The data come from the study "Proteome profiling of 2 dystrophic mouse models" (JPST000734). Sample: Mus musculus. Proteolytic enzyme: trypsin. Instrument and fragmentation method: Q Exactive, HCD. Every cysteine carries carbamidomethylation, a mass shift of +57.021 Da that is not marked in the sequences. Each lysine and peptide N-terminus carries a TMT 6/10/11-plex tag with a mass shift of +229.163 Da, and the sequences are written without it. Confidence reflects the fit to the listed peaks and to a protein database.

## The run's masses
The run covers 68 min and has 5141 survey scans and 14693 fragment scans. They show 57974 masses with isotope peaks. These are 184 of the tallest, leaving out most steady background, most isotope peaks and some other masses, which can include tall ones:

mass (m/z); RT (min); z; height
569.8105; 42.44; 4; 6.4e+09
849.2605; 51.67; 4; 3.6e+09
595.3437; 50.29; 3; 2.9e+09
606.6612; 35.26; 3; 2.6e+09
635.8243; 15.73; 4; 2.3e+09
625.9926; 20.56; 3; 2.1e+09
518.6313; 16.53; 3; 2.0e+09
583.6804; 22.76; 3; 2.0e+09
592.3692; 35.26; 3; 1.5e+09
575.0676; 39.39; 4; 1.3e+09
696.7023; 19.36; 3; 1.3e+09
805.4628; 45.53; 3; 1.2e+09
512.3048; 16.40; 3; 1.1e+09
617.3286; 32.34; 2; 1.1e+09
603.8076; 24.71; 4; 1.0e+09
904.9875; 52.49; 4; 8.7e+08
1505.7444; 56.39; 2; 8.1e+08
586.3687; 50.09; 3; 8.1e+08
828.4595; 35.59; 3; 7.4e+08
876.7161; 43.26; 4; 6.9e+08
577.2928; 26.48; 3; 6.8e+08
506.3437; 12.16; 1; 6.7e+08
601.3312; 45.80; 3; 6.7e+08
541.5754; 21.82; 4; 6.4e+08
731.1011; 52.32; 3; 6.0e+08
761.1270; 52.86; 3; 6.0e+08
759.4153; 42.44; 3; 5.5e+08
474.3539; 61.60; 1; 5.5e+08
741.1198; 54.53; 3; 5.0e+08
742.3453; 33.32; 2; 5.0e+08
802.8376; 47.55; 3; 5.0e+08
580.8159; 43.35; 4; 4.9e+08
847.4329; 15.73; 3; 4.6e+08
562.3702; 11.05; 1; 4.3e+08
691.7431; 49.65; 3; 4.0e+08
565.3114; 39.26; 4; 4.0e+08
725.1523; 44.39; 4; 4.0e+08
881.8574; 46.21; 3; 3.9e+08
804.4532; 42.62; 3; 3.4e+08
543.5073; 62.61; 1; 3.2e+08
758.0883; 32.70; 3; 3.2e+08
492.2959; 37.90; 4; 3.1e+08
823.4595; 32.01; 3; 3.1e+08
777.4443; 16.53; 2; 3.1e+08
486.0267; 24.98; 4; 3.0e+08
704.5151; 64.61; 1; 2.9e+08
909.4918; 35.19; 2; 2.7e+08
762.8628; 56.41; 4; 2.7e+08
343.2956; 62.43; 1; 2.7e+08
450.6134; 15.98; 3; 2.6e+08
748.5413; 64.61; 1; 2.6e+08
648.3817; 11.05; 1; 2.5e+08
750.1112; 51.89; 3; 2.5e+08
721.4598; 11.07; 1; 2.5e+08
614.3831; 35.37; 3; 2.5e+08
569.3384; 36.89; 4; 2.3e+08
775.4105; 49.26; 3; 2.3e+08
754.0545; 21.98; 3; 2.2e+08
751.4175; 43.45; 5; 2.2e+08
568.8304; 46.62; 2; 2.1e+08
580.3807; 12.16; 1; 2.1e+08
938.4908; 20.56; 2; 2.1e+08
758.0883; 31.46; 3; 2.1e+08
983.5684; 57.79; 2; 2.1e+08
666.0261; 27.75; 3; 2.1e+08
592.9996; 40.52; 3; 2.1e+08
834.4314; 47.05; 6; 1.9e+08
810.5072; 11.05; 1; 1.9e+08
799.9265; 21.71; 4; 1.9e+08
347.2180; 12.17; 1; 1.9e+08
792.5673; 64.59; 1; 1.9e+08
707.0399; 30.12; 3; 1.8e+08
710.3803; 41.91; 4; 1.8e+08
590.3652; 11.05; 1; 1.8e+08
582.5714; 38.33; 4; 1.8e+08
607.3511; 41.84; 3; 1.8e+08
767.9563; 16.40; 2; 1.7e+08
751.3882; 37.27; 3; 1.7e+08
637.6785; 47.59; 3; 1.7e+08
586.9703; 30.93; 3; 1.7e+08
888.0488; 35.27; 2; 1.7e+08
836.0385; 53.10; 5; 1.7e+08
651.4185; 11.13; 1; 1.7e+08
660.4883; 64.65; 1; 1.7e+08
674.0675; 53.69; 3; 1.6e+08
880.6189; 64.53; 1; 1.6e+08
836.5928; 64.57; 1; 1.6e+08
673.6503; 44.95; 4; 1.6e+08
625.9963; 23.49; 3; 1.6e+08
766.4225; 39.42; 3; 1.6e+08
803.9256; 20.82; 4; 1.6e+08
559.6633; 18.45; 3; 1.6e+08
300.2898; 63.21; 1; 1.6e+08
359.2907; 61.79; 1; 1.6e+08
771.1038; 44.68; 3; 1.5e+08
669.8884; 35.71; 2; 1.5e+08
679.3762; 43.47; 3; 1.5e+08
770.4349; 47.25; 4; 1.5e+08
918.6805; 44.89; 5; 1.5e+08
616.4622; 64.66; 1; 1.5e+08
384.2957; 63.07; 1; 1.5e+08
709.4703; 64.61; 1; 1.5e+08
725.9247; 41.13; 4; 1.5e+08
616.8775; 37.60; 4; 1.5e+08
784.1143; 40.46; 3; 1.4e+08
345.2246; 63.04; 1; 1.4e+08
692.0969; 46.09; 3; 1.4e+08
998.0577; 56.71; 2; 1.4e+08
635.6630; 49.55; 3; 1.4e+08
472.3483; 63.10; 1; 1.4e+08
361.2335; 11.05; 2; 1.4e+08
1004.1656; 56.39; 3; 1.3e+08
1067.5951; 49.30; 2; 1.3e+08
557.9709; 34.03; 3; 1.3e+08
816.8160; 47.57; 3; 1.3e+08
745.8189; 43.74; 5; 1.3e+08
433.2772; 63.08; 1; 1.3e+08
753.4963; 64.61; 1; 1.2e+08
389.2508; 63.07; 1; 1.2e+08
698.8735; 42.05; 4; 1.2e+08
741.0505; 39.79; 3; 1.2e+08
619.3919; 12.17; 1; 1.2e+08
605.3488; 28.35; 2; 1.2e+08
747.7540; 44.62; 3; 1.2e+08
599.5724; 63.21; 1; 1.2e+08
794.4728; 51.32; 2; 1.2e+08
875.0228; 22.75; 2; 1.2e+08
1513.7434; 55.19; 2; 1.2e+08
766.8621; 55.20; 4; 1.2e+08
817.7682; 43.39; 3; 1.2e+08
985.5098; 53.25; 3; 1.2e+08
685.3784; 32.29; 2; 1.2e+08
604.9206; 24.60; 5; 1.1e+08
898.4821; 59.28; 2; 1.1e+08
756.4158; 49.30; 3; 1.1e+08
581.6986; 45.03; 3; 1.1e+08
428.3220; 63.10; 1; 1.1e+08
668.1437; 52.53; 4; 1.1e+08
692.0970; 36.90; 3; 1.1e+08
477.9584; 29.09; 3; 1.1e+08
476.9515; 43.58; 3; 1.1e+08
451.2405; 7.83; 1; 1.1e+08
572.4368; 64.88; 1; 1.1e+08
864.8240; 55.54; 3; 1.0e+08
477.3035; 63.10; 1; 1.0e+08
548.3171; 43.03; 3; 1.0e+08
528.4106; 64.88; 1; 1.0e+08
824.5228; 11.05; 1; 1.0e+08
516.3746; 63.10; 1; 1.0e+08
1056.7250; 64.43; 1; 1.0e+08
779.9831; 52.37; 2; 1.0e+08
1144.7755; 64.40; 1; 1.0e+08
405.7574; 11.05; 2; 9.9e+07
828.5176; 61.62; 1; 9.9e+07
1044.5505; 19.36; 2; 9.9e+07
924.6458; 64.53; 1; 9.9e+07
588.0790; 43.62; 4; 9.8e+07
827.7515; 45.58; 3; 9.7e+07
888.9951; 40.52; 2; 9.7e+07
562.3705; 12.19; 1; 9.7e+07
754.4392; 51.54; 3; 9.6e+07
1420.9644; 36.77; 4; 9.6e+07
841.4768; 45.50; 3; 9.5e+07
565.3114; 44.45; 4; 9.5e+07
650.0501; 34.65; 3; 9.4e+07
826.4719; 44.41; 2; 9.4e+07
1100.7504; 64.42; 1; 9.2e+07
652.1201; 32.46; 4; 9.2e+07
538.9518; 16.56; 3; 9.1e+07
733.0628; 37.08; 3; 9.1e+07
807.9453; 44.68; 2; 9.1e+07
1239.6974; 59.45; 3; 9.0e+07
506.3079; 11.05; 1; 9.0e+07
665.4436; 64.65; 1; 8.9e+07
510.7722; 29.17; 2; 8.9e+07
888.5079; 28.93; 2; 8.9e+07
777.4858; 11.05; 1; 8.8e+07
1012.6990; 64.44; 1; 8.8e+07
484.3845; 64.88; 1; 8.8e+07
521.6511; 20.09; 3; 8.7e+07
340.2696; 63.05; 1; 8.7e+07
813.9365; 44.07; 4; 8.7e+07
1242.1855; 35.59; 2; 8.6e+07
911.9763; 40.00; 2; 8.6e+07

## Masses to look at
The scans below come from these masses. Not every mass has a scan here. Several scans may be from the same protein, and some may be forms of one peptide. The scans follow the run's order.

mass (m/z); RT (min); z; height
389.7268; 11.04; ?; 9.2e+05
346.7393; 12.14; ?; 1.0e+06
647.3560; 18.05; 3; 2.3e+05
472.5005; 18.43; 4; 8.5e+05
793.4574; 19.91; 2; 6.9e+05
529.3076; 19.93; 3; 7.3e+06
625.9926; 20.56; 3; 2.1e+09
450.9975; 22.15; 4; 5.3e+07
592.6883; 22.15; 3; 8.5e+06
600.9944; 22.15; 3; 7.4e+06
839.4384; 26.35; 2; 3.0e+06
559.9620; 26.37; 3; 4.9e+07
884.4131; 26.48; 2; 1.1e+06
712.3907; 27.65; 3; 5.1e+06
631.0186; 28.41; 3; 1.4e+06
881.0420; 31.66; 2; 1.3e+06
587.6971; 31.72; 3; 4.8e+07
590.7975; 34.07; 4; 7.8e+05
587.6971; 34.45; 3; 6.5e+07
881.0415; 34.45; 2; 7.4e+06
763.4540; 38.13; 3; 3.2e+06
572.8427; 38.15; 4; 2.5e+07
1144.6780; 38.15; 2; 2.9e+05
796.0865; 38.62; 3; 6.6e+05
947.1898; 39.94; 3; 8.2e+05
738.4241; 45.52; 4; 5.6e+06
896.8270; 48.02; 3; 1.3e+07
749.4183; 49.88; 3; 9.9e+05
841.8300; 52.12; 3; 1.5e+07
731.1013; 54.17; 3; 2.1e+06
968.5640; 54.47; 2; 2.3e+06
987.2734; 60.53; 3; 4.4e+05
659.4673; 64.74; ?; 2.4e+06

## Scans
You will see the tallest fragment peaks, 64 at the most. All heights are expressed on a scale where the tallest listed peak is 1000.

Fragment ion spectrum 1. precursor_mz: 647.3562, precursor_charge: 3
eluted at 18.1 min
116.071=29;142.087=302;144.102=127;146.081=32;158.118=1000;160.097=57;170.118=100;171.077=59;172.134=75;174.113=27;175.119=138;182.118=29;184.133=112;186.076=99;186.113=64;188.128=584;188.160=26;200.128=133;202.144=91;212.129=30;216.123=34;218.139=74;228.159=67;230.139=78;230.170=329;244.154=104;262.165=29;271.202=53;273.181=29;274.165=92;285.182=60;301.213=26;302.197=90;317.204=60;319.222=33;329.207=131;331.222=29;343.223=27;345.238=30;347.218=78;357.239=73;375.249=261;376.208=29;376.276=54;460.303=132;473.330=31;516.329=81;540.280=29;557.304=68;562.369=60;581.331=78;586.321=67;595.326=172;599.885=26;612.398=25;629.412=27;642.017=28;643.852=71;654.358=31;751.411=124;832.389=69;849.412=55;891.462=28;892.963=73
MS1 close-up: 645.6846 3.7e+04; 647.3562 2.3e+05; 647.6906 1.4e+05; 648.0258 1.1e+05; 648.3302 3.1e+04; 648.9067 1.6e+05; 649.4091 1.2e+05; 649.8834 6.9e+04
Top candidate: SQEEEKPPPPSTR 0.90
Protein: Alpha-protein kinase 3 (Alpk3, Q924C5)
Fragment assignments:
175.119 → y1
230.170 → cleaved tag
317.204 → b1
376.208 → y7^2
540.280 → y5-17
557.304 → y5
586.321 → b6-18^2
595.326 → b6^2
643.852 → b7^2
654.358 → y6
751.411 → y7
832.389 → b5

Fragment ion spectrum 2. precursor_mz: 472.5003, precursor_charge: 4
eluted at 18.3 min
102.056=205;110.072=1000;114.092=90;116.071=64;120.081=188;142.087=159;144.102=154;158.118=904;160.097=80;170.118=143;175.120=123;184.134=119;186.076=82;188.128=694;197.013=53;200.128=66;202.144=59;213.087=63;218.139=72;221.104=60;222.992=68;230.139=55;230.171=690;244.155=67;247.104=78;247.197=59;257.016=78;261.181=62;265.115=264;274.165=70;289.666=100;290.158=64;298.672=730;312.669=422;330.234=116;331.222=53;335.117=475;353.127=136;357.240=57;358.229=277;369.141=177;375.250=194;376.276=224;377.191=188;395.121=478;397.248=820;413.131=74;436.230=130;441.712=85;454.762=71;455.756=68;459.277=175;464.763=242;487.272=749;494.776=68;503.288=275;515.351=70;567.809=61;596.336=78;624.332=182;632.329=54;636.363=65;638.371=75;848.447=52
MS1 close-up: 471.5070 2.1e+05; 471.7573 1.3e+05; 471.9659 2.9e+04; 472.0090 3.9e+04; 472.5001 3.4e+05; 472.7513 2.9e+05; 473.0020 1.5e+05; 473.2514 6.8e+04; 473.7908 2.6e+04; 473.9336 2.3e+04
Top candidate: QEHEEPDGGFRK 0.99
Protein: Protein phosphatase 1 regulatory subunit 12C (Ppp1r12c, Q3UMT1)
Fragment assignments:
102.056 → Imm-E
110.072 → Imm-H
120.081 → Imm-F
230.171 → cleaved tag
312.669 → b3^2
330.234 → a1
358.229 → b1
376.276 → y1
377.191 → b4^2
397.248 → y5^2
441.712 → b5^2
454.762 → y6^2
459.277 → a2
487.272 → b2
494.776 → y7-17^2
503.288 → y7^2
515.351 → y2-17
567.809 → y8^2
596.336 → a3
624.332 → b3
632.329 → y9^2

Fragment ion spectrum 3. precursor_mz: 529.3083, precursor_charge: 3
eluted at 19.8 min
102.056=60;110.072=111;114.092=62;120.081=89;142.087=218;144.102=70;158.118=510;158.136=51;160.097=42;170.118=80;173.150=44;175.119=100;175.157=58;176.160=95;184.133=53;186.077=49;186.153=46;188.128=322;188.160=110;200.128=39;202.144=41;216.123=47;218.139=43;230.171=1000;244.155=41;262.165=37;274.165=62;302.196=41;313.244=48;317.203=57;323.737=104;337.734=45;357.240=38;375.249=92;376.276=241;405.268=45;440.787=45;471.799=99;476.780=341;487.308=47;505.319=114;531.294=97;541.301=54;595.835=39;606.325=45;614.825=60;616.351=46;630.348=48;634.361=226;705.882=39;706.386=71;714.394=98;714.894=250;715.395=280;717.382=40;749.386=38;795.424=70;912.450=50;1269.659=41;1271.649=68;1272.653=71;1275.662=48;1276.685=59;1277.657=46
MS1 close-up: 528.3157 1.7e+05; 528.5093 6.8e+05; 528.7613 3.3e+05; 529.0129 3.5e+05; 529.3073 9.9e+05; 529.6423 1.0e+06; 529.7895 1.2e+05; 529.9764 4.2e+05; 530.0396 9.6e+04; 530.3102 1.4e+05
Top candidate: SKYDEEK 0.99
Protein: Early endosome antigen 1 (Eea1, Q8BL66)
Fragment assignments:
102.056 → Imm-E
230.171 → cleaved tag
244.155 → y2-18^2
317.203 → b1
337.734 → b2^2
376.276 → y1
476.780 → b4^2
487.308 → y2-18
505.319 → y2
541.301 → b5^2
616.351 → y3-18
634.361 → y3
749.386 → y4
912.450 → y5

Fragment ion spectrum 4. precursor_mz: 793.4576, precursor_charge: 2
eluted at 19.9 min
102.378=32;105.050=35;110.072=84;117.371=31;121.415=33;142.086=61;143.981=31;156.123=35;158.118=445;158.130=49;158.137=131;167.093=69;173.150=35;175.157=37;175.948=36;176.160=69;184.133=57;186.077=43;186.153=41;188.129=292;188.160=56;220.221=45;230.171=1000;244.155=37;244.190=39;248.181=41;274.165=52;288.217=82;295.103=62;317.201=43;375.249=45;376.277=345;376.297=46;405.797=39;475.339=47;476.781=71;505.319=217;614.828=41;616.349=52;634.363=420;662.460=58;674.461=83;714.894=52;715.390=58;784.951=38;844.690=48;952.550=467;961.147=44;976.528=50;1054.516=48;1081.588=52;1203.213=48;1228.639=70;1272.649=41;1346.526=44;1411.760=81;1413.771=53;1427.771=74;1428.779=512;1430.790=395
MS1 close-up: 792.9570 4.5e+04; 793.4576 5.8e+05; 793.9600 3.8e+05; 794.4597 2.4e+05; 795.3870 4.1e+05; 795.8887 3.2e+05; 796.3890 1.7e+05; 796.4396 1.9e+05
The same neutral mass as scan 3, in a different charge state and at about the same time. Recurring here: scan 3's b1, b4^2, y1, y2 and y3.
Top candidate: SKYDEEK 0.90
Protein: Early endosome antigen 1 (Eea1, Q8BL66)
Fragment assignments:
230.171 → cleaved tag
317.201 → b1
376.277 → y1
476.781 → b4^2
505.319 → y2
616.349 → y3-18
634.363 → y3
674.461 → b2
784.951 → precursor-17^2
952.550 → b4
1081.588 → b5

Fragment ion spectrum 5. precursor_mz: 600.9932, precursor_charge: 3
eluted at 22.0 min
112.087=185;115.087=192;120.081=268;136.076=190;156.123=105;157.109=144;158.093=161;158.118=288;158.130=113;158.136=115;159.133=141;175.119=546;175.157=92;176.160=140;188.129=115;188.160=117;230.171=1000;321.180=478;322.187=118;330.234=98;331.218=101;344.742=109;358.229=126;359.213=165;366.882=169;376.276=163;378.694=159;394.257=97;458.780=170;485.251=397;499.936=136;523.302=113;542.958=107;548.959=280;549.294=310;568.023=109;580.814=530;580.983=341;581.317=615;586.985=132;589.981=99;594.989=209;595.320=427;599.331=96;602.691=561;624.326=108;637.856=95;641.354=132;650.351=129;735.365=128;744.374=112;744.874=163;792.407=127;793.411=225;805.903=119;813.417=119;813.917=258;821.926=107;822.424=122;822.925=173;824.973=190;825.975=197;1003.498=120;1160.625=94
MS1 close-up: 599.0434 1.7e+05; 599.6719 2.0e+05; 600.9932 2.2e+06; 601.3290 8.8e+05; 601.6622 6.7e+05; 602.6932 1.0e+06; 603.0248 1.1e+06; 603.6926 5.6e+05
Top candidate: EKAEEDRYFR 0.99
Protein: ATPase inhibitor, mitochondrial (Atp5if1, O35143)
Fragment assignments:
112.087 → Imm-R-17
120.081 → Imm-F
136.076 → Imm-Y
157.109 → y1-18
158.093 → y1-17
175.119 → y1
230.171 → cleaved tag
321.180 → y4^2
322.187 → y2
331.218 → a1
359.213 → b1
378.694 → y5^2
394.257 → b3^2
458.780 → b4^2
485.251 → y3
523.302 → b5^2
580.814 → b6^2
581.317 → b6^2 isotope
594.989 → precursor-18^3
595.320 → precursor-17^3
624.326 → y4-17
641.354 → y4
650.351 → b7-17^2
1160.625 → b6

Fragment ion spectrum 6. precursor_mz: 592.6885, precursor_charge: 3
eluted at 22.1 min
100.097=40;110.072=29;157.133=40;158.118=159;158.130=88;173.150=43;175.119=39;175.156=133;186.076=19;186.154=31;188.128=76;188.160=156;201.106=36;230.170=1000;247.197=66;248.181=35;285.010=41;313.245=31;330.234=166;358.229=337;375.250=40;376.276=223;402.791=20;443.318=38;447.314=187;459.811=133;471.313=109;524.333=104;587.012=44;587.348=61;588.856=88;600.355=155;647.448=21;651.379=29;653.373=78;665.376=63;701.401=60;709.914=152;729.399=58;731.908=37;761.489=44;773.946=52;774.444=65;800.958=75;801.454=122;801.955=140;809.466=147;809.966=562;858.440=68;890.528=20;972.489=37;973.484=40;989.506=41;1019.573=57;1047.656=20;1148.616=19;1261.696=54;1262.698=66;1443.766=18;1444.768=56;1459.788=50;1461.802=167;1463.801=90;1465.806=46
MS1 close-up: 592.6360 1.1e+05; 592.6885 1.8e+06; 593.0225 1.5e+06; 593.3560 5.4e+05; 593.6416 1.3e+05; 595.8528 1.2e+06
Top candidate: QLEEENKAK 0.99
Protein: Myosin-3 (Myh3, P13541)
Fragment assignments:
230.170 → cleaved tag
330.234 → a1
358.229 → b1
376.276 → y1
402.791 → y3^2
443.318 → a2
447.314 → y2
459.811 → y4^2
471.313 → b2
524.333 → y5^2
587.012 → precursor-17^3
587.348 → precursor-17^3 isotope
588.856 → y6^2
600.355 → b3
653.373 → y7^2
665.376 → b7^2
701.401 → y8-17^2
709.914 → y8^2
729.399 → b4
858.440 → b5
972.489 → b6
973.484 → b6 isotope
1047.656 → y5

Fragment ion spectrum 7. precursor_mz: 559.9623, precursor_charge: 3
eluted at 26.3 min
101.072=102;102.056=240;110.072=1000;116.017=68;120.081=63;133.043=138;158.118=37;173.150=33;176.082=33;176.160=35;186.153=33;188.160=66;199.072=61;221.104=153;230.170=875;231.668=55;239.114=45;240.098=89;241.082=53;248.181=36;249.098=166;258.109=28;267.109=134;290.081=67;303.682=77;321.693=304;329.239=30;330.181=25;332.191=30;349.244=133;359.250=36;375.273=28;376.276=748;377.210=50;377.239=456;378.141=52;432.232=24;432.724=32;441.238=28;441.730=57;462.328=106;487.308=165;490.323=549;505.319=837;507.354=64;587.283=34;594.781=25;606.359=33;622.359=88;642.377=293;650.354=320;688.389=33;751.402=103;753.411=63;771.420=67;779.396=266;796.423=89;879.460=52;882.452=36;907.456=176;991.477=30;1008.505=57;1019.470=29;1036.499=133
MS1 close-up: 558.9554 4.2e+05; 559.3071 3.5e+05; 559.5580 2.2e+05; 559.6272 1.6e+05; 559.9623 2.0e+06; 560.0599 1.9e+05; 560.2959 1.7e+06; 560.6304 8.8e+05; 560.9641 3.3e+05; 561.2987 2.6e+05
Top candidate: FICEQEHEK 0.99
Protein: Heat shock protein 105 kDa (Hsph1, Q61699)
Fragment assignments:
101.072 → Imm-Q
102.056 → Imm-E
110.072 → Imm-H
120.081 → Imm-F
133.043 → Imm-C(cam)
230.170 → cleaved tag
239.114 → EH-28 internal
240.098 → EQ-18 internal
249.098 → EH-18 internal
258.109 → EQ internal
267.109 → EH internal
290.081 → CE internal
321.693 → y3^2
349.244 → a1
359.250 → y1-17
376.276 → y1
377.210 → y4-18^2
377.239 → b1
441.238 → y5-18^2
441.730 → y5-17^2
462.328 → a2
487.308 → y2-18
490.323 → b2
505.319 → y2
587.283 → b7^2
594.781 → y7^2
622.359 → a3
642.377 → y3
650.354 → b3
751.402 → a4
753.411 → y4-18
771.420 → y4
779.396 → b4
879.460 → a5
882.452 → y5-17
907.456 → b5
1008.505 → a6
1019.470 → b6-17
1036.499 → b6

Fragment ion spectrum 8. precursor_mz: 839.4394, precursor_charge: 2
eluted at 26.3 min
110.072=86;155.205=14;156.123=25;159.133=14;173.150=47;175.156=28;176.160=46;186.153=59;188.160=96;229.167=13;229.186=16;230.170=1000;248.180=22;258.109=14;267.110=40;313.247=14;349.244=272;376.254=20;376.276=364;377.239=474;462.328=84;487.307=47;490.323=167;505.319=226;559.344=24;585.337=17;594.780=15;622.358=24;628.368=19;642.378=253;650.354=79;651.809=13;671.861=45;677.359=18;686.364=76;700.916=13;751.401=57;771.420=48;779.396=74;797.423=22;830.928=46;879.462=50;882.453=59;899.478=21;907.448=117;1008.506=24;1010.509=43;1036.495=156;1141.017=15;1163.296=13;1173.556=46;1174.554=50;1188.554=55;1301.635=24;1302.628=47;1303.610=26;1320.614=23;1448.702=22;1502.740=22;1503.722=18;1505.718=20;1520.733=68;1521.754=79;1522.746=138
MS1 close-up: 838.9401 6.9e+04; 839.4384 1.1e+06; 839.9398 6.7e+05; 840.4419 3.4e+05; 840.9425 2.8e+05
The same neutral mass as scan 7, in a different charge state and at about the same time. Shared peaks include that scan's b4, b5, b6, y1, y2, y3, y4 and y7^2.
Top candidate: FICEQEHEK 0.99
Protein: Heat shock protein 105 kDa (Hsph1, Q61699)
Fragment assignments:
110.072 → Imm-H
230.170 → cleaved tag
258.109 → EQ internal
267.110 → EH internal
349.244 → a1
376.276 → y1
377.239 → b1
462.328 → a2
487.307 → y2-18
490.323 → b2
505.319 → y2
594.780 → y7^2
622.358 → a3
642.378 → y3
650.354 → b3
651.809 → b8^2
751.401 → a4
771.420 → y4
779.396 → b4
830.928 → precursor-17^2
879.462 → a5
882.453 → y5-17
899.478 → y5
907.448 → b5
1008.506 → a6
1010.509 → y6-18
1036.495 → b6
1173.556 → b7
1174.554 → b7 isotope
1188.554 → y7
1301.635 → y8

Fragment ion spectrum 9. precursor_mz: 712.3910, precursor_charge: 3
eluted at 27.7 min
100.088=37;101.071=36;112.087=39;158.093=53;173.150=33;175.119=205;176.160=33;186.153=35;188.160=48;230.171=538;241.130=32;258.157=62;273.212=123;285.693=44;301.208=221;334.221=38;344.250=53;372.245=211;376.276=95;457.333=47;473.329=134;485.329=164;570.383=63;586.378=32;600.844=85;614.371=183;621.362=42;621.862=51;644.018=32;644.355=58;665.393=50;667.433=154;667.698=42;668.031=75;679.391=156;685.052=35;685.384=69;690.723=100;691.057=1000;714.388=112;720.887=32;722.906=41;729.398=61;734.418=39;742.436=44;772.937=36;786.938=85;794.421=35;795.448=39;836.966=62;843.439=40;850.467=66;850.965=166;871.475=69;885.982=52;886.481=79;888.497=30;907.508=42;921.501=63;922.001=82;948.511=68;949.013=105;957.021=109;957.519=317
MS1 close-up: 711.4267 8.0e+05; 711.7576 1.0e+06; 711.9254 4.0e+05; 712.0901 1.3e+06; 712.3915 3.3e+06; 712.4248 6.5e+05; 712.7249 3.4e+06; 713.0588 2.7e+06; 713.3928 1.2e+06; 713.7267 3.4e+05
Top candidate: AALEQEKESQQLM(+15.99)R 0.99
Protein: Early endosome antigen 1 (Eea1, Q8BL66)
Fragment assignments:
101.071 → Imm-Q
112.087 → Imm-R-17
158.093 → y1-17
175.119 → y1
230.171 → cleaved tag
258.157 → y2-64
273.212 → a1
301.208 → b1
344.250 → a2
372.245 → b2
457.333 → a3
485.329 → b3
586.378 → a4
614.371 → b4
679.391 → b8^2
691.057 → precursor-64^3
714.388 → b9-17^2
722.906 → b9^2
742.436 → b5
786.938 → b10^2
843.439 → y7-64
850.965 → b11^2
871.475 → b6
907.508 → b12^2

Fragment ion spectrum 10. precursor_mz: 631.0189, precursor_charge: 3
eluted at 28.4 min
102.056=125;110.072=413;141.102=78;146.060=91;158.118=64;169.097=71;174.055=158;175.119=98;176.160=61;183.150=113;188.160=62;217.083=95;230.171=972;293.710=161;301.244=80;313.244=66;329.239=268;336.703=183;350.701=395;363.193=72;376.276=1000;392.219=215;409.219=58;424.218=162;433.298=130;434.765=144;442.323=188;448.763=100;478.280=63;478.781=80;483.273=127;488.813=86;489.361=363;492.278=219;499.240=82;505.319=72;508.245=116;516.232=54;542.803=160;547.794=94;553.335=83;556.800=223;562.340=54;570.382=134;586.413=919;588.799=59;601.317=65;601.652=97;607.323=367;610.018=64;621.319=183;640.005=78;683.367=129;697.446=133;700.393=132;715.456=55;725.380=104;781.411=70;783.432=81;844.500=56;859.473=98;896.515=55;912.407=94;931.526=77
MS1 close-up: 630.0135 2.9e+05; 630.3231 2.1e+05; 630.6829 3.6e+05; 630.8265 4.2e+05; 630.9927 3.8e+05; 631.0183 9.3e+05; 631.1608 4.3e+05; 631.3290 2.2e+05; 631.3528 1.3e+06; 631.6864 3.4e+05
Top candidate: RGAGEM(+15.99)LSEEPLK 0.99
Protein: Endoplasmic reticulum aminopeptidase 1 (Erap1, Q9EQH2)
Fragment assignments:
102.056 → Imm-E
230.171 → cleaved tag
293.710 → y3^2
350.701 → b5^2
376.276 → y1
424.218 → b6^2
489.361 → y2
586.413 → y3
588.799 → b9^2
683.367 → b5-17
697.446 → y4-18
700.393 → b5
715.456 → y4
783.432 → b6-64
844.500 → y5
896.515 → b7-64
931.526 → y6

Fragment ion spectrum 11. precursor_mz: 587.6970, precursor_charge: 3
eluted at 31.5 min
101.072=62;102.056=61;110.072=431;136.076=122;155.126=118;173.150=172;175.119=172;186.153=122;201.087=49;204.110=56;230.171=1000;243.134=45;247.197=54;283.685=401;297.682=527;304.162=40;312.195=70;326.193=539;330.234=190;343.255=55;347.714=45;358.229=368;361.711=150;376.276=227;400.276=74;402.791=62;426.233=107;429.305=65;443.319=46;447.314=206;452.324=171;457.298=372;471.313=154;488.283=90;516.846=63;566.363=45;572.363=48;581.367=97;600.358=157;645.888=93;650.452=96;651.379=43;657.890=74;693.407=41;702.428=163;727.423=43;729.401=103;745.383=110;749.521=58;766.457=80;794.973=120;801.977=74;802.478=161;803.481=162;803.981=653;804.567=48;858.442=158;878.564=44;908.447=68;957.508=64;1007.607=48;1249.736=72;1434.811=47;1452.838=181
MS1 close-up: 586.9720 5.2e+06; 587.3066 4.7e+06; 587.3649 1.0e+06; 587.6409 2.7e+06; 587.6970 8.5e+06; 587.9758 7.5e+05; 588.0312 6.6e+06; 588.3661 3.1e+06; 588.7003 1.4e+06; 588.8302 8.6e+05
Top candidate: QLEEEVKAK 0.99
Protein: Myosin-2 (Myh2, G3UW82) (or a close relative)
Fragment assignments:
101.072 → Imm-Q
102.056 → Imm-E
230.171 → cleaved tag
330.234 → a1
358.229 → b1
376.276 → y1
402.791 → y3^2
429.305 → y2-18
443.319 → a2
447.314 → y2
452.324 → y4^2
471.313 → b2
516.846 → y5^2
572.363 → a3
581.367 → y6^2
600.358 → b3
645.888 → y7^2
657.890 → b7^2
693.407 → b8^2
702.428 → y8^2
729.401 → b4
804.567 → y3
858.442 → b5
957.508 → b6
Apparently also in the isolation window: IGGHGAEYGAEALER, charge 3, m/z 586.97; its peaks: y1 175.119, y2 304.162, b2 400.276, b3 457.298, y4 488.283, b5 651.379, y7 745.383, y8 908.447

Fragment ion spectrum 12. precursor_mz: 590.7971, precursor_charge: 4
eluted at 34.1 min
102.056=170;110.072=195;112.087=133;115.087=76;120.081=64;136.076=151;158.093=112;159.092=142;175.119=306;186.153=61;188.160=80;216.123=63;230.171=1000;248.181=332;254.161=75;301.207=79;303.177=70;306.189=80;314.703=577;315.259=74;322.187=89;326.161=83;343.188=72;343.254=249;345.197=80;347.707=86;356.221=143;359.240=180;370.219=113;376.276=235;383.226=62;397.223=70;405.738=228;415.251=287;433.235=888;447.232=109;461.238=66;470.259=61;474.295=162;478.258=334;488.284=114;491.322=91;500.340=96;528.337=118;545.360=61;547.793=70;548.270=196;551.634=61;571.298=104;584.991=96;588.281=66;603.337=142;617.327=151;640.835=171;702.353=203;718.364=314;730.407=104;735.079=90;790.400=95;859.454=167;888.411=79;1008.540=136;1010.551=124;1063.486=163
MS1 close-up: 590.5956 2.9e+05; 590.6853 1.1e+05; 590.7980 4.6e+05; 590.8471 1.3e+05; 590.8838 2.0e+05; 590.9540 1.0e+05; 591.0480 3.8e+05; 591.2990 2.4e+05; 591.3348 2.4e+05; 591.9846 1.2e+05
Top candidate: LMEDTEDWRPRPGTGQSR 0.99
Protein: PDZ and LIM domain protein 7 (Pdlim7, Q3TJD7)
Fragment assignments:
102.056 → Imm-E
112.087 → Imm-R-17
158.093 → y1-17
159.092 → Imm-W
175.119 → y1
230.171 → cleaved tag
315.259 → a1
343.254 → b1
433.235 → y11^3
447.232 → y4
474.295 → b2
478.258 → y9^2
547.793 → y10-17^2
603.337 → b3
640.835 → y11-17^2
702.353 → y7
718.364 → b4
1063.486 → b7

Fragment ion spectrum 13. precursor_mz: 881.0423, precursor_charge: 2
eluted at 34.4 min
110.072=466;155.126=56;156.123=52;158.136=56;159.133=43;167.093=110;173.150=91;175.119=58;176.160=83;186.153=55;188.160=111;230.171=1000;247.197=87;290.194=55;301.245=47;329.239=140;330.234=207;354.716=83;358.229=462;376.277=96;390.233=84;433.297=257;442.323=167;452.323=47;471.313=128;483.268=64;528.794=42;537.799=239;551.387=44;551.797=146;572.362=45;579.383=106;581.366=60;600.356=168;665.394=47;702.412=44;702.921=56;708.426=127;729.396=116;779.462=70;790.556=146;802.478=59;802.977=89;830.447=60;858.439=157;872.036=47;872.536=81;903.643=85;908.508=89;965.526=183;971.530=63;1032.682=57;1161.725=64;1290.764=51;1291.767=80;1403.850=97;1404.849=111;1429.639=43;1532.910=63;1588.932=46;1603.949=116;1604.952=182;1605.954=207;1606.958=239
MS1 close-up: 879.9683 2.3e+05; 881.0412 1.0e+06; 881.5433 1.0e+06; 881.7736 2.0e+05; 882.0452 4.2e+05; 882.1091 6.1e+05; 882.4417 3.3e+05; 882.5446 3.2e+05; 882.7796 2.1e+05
Same neutral mass as scan 11, at another charge, but 3 min later. Shared peaks include that scan's b1, b2, b3, b4, b5, y1, y4^2 and y6^2.
Top candidate: QLEEEVKAK 0.99
Protein: Myosin-2 (Myh2, G3UW82) (or a close relative)
Fragment assignments:
230.171 → cleaved tag
330.234 → a1
358.229 → b1
376.277 → y1
452.323 → y4^2
471.313 → b2
572.362 → a3
581.366 → y6^2
600.356 → b3
729.396 → b4
830.447 → a5
858.439 → b5
872.036 → precursor-18^2
872.536 → precursor-18^2 isotope
903.643 → y4
1032.682 → y5
1161.725 → y6
1290.764 → y7
1291.767 → y7 isotope
1403.850 → y8
1404.849 → y8 isotope
Apparently also in the isolation window: VLHEAEGHIVTCETNTGEVYR, charge 3, m/z 881.78; its peaks: y1 175.119, b2 442.323, b3 579.383, b4 708.426, b5 779.462, b6 908.508, b7 965.526

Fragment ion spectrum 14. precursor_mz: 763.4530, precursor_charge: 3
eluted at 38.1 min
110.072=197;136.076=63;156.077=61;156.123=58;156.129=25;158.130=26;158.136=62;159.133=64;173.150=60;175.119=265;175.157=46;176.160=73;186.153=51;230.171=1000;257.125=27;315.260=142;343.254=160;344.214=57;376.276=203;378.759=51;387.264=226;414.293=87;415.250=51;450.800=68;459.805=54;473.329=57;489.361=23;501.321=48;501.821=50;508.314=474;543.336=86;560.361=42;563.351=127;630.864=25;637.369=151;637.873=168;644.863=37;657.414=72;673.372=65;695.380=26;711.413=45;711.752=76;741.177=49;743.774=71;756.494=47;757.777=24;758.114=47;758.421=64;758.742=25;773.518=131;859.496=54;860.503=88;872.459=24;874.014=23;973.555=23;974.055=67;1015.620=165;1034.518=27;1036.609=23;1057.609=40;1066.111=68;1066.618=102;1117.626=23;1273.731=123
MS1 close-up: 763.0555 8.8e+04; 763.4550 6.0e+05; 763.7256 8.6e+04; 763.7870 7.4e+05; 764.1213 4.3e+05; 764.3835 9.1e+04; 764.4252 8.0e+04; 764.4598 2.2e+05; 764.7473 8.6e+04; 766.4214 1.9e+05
Top candidate: IAEKDEEIEQLKR 0.99
Protein: Myosin-3 (Myh3, P13541)
Fragment assignments:
175.119 → y1
230.171 → cleaved tag
315.260 → a1
343.254 → b1
387.264 → y4^2
414.293 → b2
450.800 → b4^2
508.314 → b5^2
543.336 → b3
637.369 → y8^2
637.873 → y8^2 isotope
673.372 → AEKD internal
756.494 → y4-17
757.777 → precursor-17^3
758.114 → precursor-17^3 isotope
758.421 → b9^2
773.518 → y4
973.555 → y12^2
1015.620 → b5
1273.731 → y8

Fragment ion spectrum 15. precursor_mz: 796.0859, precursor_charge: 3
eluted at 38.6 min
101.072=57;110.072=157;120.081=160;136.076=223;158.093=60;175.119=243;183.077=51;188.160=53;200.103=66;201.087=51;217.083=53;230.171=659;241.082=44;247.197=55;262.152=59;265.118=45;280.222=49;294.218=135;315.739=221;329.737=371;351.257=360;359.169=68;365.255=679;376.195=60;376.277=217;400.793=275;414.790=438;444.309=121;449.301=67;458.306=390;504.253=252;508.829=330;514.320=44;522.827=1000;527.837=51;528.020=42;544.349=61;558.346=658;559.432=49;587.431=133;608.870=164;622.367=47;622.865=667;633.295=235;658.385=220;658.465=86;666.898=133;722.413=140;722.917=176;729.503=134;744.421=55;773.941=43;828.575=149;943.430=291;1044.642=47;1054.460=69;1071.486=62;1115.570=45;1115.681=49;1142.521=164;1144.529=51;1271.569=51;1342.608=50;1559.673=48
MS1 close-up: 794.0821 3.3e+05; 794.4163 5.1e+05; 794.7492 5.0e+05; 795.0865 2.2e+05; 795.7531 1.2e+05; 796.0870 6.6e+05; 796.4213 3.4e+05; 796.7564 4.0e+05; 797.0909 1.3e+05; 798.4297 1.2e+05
Top candidate: KAAVSEAEAQFYEQNSR 0.99
Protein: Alpha-N-acetylglucosaminidase (Naglu, O88325)
Fragment assignments:
101.072 → Imm-Q
120.081 → Imm-F
136.076 → Imm-Y
158.093 → y1-17
175.119 → y1
183.077 → EA-18 internal
200.103 → AQ internal
201.087 → EA internal
217.083 → SE internal
230.171 → cleaved tag
262.152 → y2
294.218 → b1^2
329.737 → b2^2
359.169 → y3-17
365.255 → b3^2
376.195 → y3
414.790 → b4^2
449.301 → b5-18^2
458.306 → b5^2
504.253 → y4
522.827 → b6^2
558.346 → b7^2
559.432 → a1
587.431 → b1
622.865 → b8^2
633.295 → y5
658.385 → b9^2
658.465 → b2
722.413 → b10^2
722.917 → b10^2 isotope
729.503 → b3
828.575 → b4
943.430 → y7
1044.642 → b6
1054.460 → y8-17
1071.486 → y8
1115.681 → b7
1142.521 → y9
1271.569 → y10
1342.608 → y11

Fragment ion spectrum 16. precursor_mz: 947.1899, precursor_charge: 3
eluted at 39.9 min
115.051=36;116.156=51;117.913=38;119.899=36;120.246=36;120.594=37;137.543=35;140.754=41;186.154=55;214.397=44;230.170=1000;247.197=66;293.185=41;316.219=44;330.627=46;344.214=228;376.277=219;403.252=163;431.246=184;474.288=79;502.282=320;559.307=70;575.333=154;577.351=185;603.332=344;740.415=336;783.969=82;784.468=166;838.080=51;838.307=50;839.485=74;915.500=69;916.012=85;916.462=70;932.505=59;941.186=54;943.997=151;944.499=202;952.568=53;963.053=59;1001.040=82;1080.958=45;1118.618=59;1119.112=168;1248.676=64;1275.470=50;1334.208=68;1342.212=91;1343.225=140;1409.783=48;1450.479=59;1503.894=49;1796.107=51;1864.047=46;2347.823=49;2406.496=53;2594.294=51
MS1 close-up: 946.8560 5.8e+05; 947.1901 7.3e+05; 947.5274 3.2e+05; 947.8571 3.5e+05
Top candidate: NSATPSELNEKQELVYSNK at M+1 0.98
Protein: Optineurin (Optn, Q8K3K8)
Fragment assignments:
230.170 → cleaved tag
316.219 → a1
344.214 → b1
376.277 → y1
403.252 → a2
431.246 → b2
474.288 → a3
502.282 → b3
575.333 → a4
577.351 → y3
603.332 → b4
740.415 → y4
783.969 → y9^2
784.468 → y9^2 isotope
839.485 → y5
916.462 → b7
941.186 → precursor-17^3
943.997 → b13^2
944.499 → b13^2 isotope
952.568 → y6
1118.618 → y15^2
1119.112 → y15^2 isotope

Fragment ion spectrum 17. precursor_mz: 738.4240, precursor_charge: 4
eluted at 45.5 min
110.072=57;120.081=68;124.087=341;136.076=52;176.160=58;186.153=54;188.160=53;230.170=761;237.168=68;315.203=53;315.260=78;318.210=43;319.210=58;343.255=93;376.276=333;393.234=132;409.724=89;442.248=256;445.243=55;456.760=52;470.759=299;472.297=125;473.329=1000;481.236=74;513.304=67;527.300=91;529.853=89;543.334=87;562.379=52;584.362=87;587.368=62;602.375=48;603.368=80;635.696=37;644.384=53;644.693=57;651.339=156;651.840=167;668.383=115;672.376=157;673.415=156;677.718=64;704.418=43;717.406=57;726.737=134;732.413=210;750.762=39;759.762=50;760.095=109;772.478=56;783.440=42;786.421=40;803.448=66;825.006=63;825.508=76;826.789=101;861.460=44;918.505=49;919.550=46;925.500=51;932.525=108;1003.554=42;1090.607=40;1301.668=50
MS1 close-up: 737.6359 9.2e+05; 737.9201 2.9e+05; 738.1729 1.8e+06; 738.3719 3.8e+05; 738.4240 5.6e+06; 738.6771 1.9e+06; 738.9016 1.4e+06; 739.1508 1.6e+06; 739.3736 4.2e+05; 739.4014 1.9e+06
Top candidate: IEAQNRP(+15.99)FDAKTSVFVAEPK 0.35
Protein: Myosin-2 (Myh2, G3UW82), if the peptide is right
Fragment assignments:
120.081 → Imm-F
230.170 → cleaved tag
237.168 → y2^2
315.260 → a1
343.255 → b1
376.276 → y1
472.297 → b2
473.329 → y2
543.334 → b3
584.362 → y3-18
602.375 → y3
673.415 → y4
760.095 → b16^3
772.478 → y5
803.448 → y17^3
826.789 → b18^3
919.550 → y6

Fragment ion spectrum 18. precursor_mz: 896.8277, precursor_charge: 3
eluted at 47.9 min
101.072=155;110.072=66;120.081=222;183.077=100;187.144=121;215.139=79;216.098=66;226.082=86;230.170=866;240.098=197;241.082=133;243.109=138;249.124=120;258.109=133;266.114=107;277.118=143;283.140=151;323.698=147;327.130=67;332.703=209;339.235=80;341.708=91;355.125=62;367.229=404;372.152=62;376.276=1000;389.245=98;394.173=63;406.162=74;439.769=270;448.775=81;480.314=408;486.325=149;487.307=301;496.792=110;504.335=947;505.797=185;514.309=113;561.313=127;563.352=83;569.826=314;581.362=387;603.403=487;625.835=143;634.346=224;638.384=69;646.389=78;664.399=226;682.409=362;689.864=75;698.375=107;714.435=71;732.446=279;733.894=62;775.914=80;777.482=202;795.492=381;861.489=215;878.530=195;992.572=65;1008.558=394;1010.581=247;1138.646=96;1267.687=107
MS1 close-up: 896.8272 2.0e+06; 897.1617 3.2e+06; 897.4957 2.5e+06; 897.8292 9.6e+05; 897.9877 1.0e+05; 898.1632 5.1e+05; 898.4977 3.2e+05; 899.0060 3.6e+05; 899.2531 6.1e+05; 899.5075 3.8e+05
Top candidate: HLTTLTNQEQATIFEEVQK 0.99
Protein: TBC1 domain family member 1 (Tbc1d1, Q60949)
Fragment assignments:
101.072 → Imm-Q
110.072 → Imm-H
120.081 → Imm-F
187.144 → LT-28 internal
215.139 → LT internal
216.098 → TN internal
230.170 → cleaved tag
240.098 → QE-18 internal
243.109 → NQ internal
249.124 → FE-28 internal
258.109 → QE internal
277.118 → FE internal
332.703 → b4-18^2
339.235 → a1
341.708 → b4^2
367.229 → b1
372.152 → NQE internal
376.276 → y1
389.245 → b5-18^2
406.162 → FEE internal
439.769 → b6-18^2
448.775 → b6^2
480.314 → b2
486.325 → y2-18
487.307 → y2-17
496.792 → b7-18^2
504.335 → y2
505.797 → b7^2
563.352 → b3-18
569.826 → b8^2
581.362 → b3
603.403 → y3
625.835 → b9-17^2
634.346 → b9^2
664.399 → b4-18
682.409 → b4
689.864 → b10-17^2
698.375 → b10^2
714.435 → y4-18
732.446 → y4
733.894 → b11^2
775.914 → y11^2
777.482 → b5-18
795.492 → b5
861.489 → y5
878.530 → b6-18
992.572 → b7-18
1008.558 → y6
1010.581 → b7
1138.646 → b8
1267.687 → b9

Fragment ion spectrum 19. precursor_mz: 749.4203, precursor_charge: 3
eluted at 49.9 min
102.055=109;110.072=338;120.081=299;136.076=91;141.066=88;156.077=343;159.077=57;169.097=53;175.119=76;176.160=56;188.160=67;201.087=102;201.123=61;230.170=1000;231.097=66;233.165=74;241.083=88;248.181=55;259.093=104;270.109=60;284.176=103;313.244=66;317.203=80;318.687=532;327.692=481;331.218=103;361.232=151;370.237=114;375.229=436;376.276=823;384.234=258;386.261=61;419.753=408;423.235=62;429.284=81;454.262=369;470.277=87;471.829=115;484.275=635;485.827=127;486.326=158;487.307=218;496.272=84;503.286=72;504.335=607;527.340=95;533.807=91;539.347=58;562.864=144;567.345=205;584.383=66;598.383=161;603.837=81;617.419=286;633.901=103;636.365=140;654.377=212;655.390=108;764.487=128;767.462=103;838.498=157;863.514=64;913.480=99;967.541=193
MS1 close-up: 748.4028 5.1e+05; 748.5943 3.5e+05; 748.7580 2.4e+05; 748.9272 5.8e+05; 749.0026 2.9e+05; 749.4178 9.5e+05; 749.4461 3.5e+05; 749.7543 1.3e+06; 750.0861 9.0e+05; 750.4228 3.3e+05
Top candidate: SHLSLAEVGTEEFLQK 0.99
Protein: Obscurin (Obscn, A2AAJ9)
Fragment assignments:
102.055 → Imm-E
110.072 → Imm-H
120.081 → Imm-F
141.066 → GT-18 internal
159.077 → GT internal
201.087 → AE internal
201.123 → LS internal
230.170 → cleaved tag
231.097 → TE internal
241.083 → EE-18 internal
259.093 → EE internal
284.176 → b3^2
317.203 → b1
318.687 → b4-18^2
327.692 → b4^2
375.229 → b5-18^2
376.276 → y1
384.234 → b5^2
419.753 → b6^2
454.262 → b2
484.275 → b7^2
486.326 → y2-18
487.307 → y2-17
504.335 → y2
533.807 → b8^2
539.347 → a3
567.345 → b3
603.837 → b10-18^2
617.419 → y3
636.365 → b4-18
654.377 → b4
764.487 → y4
767.462 → b5
838.498 → b6
967.541 → b7

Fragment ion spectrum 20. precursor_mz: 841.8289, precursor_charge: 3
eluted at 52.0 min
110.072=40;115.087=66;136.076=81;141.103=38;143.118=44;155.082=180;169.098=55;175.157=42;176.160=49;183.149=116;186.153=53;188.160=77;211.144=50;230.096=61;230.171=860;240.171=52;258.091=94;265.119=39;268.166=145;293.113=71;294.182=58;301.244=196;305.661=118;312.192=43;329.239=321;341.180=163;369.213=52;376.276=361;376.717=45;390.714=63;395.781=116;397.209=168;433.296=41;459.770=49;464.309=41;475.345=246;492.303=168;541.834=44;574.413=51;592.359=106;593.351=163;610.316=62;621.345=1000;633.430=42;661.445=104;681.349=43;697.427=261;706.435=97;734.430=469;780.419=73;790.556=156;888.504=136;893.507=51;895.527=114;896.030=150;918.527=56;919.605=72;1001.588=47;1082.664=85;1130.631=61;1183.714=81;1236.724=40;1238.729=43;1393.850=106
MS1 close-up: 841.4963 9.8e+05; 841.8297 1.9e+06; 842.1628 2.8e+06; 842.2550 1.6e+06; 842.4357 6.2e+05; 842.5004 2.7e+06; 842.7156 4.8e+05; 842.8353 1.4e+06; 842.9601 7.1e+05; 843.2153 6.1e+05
Top candidate: VYEIPGLEPITYEGKK 0.99
Protein: Large ribosomal subunit protein mL37 (Mrpl37, Q921S7)
Fragment assignments:
136.076 → Imm-Y
155.082 → PG internal
183.149 → IP-28 internal
211.144 → IP internal
230.171 → cleaved tag
265.119 → TY internal
268.166 → IPG internal
293.113 → YE internal
294.182 → PIT-18 internal
301.244 → a1
312.192 → PIT internal
329.239 → b1
376.276 → y1
395.781 → y3^2
397.209 → EIPG internal
464.309 → a2
492.303 → b2
541.834 → y5^2
592.359 → y6^2
593.351 → a3
621.345 → b3
697.427 → y8^2
706.435 → a4
734.430 → b4
790.556 → y3
888.504 → b6
895.527 → y12^2
896.030 → y12^2 isotope
919.605 → y4
1001.588 → b7
1082.664 → y5
1130.631 → b8
1183.714 → y6
1393.850 → y8

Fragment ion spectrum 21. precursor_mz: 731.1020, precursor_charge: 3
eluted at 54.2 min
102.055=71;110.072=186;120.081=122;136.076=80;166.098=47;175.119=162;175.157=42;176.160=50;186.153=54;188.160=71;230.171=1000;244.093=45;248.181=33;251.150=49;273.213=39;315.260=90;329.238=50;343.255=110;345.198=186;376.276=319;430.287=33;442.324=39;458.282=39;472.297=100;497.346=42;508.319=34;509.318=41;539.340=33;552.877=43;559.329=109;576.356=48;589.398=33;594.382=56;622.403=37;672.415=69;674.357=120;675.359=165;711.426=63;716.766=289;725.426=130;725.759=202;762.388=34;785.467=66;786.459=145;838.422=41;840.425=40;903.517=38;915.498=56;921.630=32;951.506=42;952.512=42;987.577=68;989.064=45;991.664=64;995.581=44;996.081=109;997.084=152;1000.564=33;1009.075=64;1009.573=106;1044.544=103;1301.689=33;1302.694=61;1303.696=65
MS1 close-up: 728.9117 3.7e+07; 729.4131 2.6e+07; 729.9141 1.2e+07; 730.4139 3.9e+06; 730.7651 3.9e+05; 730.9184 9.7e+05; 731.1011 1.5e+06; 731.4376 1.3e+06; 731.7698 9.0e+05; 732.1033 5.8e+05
Top candidate: no confident match

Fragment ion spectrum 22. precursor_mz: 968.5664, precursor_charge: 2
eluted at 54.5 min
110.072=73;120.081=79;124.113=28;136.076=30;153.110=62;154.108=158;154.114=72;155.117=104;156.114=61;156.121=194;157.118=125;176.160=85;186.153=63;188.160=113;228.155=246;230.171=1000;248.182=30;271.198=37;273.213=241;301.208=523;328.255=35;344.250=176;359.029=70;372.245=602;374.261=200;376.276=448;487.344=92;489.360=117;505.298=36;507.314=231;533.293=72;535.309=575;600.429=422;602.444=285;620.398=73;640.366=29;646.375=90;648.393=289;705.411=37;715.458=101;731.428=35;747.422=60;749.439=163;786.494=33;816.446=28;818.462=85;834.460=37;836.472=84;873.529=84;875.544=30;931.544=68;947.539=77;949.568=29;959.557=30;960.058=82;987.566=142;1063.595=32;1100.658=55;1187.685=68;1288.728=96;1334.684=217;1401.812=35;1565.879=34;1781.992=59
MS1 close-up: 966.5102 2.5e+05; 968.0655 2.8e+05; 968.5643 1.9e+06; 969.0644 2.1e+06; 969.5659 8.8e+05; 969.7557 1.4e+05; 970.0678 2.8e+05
Top candidate: AAYLQ(+0.98)GLNSADLLK 0.95
Protein: Myosin-2 (Myh2, G3UW82)
Fragment assignments:
136.076 → Imm-Y
230.171 → cleaved tag
273.213 → a1
301.208 → b1
344.250 → a2
372.245 → b2
376.276 → y1
489.360 → y2
507.314 → a3
535.309 → b3
602.444 → y3
620.398 → a4
648.393 → b4
816.446 → b6-18
818.462 → y13^2
834.460 → b6
875.544 → y6
947.539 → b7
959.557 → precursor-18^2
960.058 → precursor-17^2
1288.728 → y10
1334.684 → b11
1401.812 → y11

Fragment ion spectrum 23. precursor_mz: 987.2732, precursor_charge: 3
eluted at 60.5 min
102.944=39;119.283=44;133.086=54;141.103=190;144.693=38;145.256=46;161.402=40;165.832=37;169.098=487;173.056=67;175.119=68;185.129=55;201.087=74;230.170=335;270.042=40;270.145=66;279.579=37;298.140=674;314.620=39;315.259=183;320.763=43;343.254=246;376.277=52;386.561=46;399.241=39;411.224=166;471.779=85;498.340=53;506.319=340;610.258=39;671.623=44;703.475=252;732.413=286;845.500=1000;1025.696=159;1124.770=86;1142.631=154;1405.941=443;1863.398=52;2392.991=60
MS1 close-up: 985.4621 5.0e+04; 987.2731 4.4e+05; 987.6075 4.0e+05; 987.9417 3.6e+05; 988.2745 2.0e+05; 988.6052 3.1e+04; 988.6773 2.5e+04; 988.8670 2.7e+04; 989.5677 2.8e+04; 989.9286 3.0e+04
Top candidate: LYPELPAEIAEVPALVAVKPLLR 0.90
Protein: Ectopic P granules protein 5 homolog (Epg5, Q80TA9)
Fragment assignments:
141.103 → PA-28 internal
169.098 → PA internal
175.119 → y1
185.129 → IA internal
201.087 → AE internal
230.170 → cleaved tag
298.140 → PAE internal
315.259 → a1
343.254 → b1
411.224 → ELPA internal
498.340 → y4
506.319 → b2
703.475 → y11^2
732.413 → b4
845.500 → b5
1025.696 → y7
1124.770 → y8
1142.631 → b8
1405.941 → y11

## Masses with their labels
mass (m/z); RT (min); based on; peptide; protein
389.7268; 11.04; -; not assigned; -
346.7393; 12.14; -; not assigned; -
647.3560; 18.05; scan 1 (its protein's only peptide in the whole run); SQEEEKPPPPSTR; Alpk3 (rests on one peptide)
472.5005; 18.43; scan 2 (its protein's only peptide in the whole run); QEHEEPDGGFRK; Ppp1r12c (rests on one peptide)
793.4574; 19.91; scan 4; SKYDEEK; Eea1
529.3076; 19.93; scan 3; SKYDEEK; Eea1
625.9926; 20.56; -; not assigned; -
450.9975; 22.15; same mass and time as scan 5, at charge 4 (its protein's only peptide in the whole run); EKAEEDRYFR; Atp5if1 (rests on one peptide)
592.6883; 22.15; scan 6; QLEEENKAK; Myh3
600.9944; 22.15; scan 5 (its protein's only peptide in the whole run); EKAEEDRYFR; Atp5if1 (rests on one peptide)
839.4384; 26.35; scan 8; FICEQEHEK; Hsph1
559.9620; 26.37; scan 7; FICEQEHEK; Hsph1
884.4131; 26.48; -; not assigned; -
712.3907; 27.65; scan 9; AALEQEKESQQLM(+15.99)R; Eea1
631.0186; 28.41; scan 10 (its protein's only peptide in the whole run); RGAGEM(+15.99)LSEEPLK; Erap1 (rests on one peptide)
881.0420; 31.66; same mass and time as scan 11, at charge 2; QLEEEVKAK; Myh2 (or a close relative)
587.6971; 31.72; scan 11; QLEEEVKAK; Myh2 (or a close relative)
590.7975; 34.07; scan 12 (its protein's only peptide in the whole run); LMEDTEDWRPRPGTGQSR; Pdlim7 (rests on one peptide)
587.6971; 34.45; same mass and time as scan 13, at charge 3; QLEEEVKAK; Myh2 (or a close relative)
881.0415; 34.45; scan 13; QLEEEVKAK; Myh2 (or a close relative)
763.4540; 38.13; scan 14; IAEKDEEIEQLKR; Myh3
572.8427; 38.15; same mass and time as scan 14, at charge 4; IAEKDEEIEQLKR; Myh3
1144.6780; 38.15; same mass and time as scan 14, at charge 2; IAEKDEEIEQLKR; Myh3
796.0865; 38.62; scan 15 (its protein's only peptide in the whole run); KAAVSEAEAQFYEQNSR; Naglu (rests on one peptide)
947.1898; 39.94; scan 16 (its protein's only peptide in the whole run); NSATPSELNEKQELVYSNK at M+1; Optn (rests on one peptide)
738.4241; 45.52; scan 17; IEAQNRP(+15.99)FDAKTSVFVAEPK (only a guess); Myh2, if the peptide is right
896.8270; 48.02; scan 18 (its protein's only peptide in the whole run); HLTTLTNQEQATIFEEVQK; Tbc1d1 (rests on one peptide)
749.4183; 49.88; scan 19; SHLSLAEVGTEEFLQK; Obscn
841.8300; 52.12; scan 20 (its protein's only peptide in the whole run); VYEIPGLEPITYEGKK; Mrpl37 (rests on one peptide)
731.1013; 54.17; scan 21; not assigned; -
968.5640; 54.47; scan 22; AAYLQ(+0.98)GLNSADLLK; Myh2
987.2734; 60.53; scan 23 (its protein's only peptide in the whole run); LYPELPAEIAEVPALVAVKPLLR; Epg5 (rests on one peptide)
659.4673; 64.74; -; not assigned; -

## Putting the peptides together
- Scans 3, 4 and 9: 2 peptides of Early endosome antigen 1 (Eea1, Q8BL66). These scans cover residues 177-183 and 1184-1197 of its 1411 residues.
- Scans 6 and 14: 2 peptides of Myosin-3 (Myh3, P13541). These scans cover residues 1319-1327 and 1577-1589 of its 1940 residues.
- Scans 11, 13 and 22: 2 peptides of Myosin-2 (Myh2, G3UW82). These scans cover residues 387-400 and 1325-1333 of its 1942 residues. 1 of the peptides could also come from a close relative. Scan 17 may belong here too.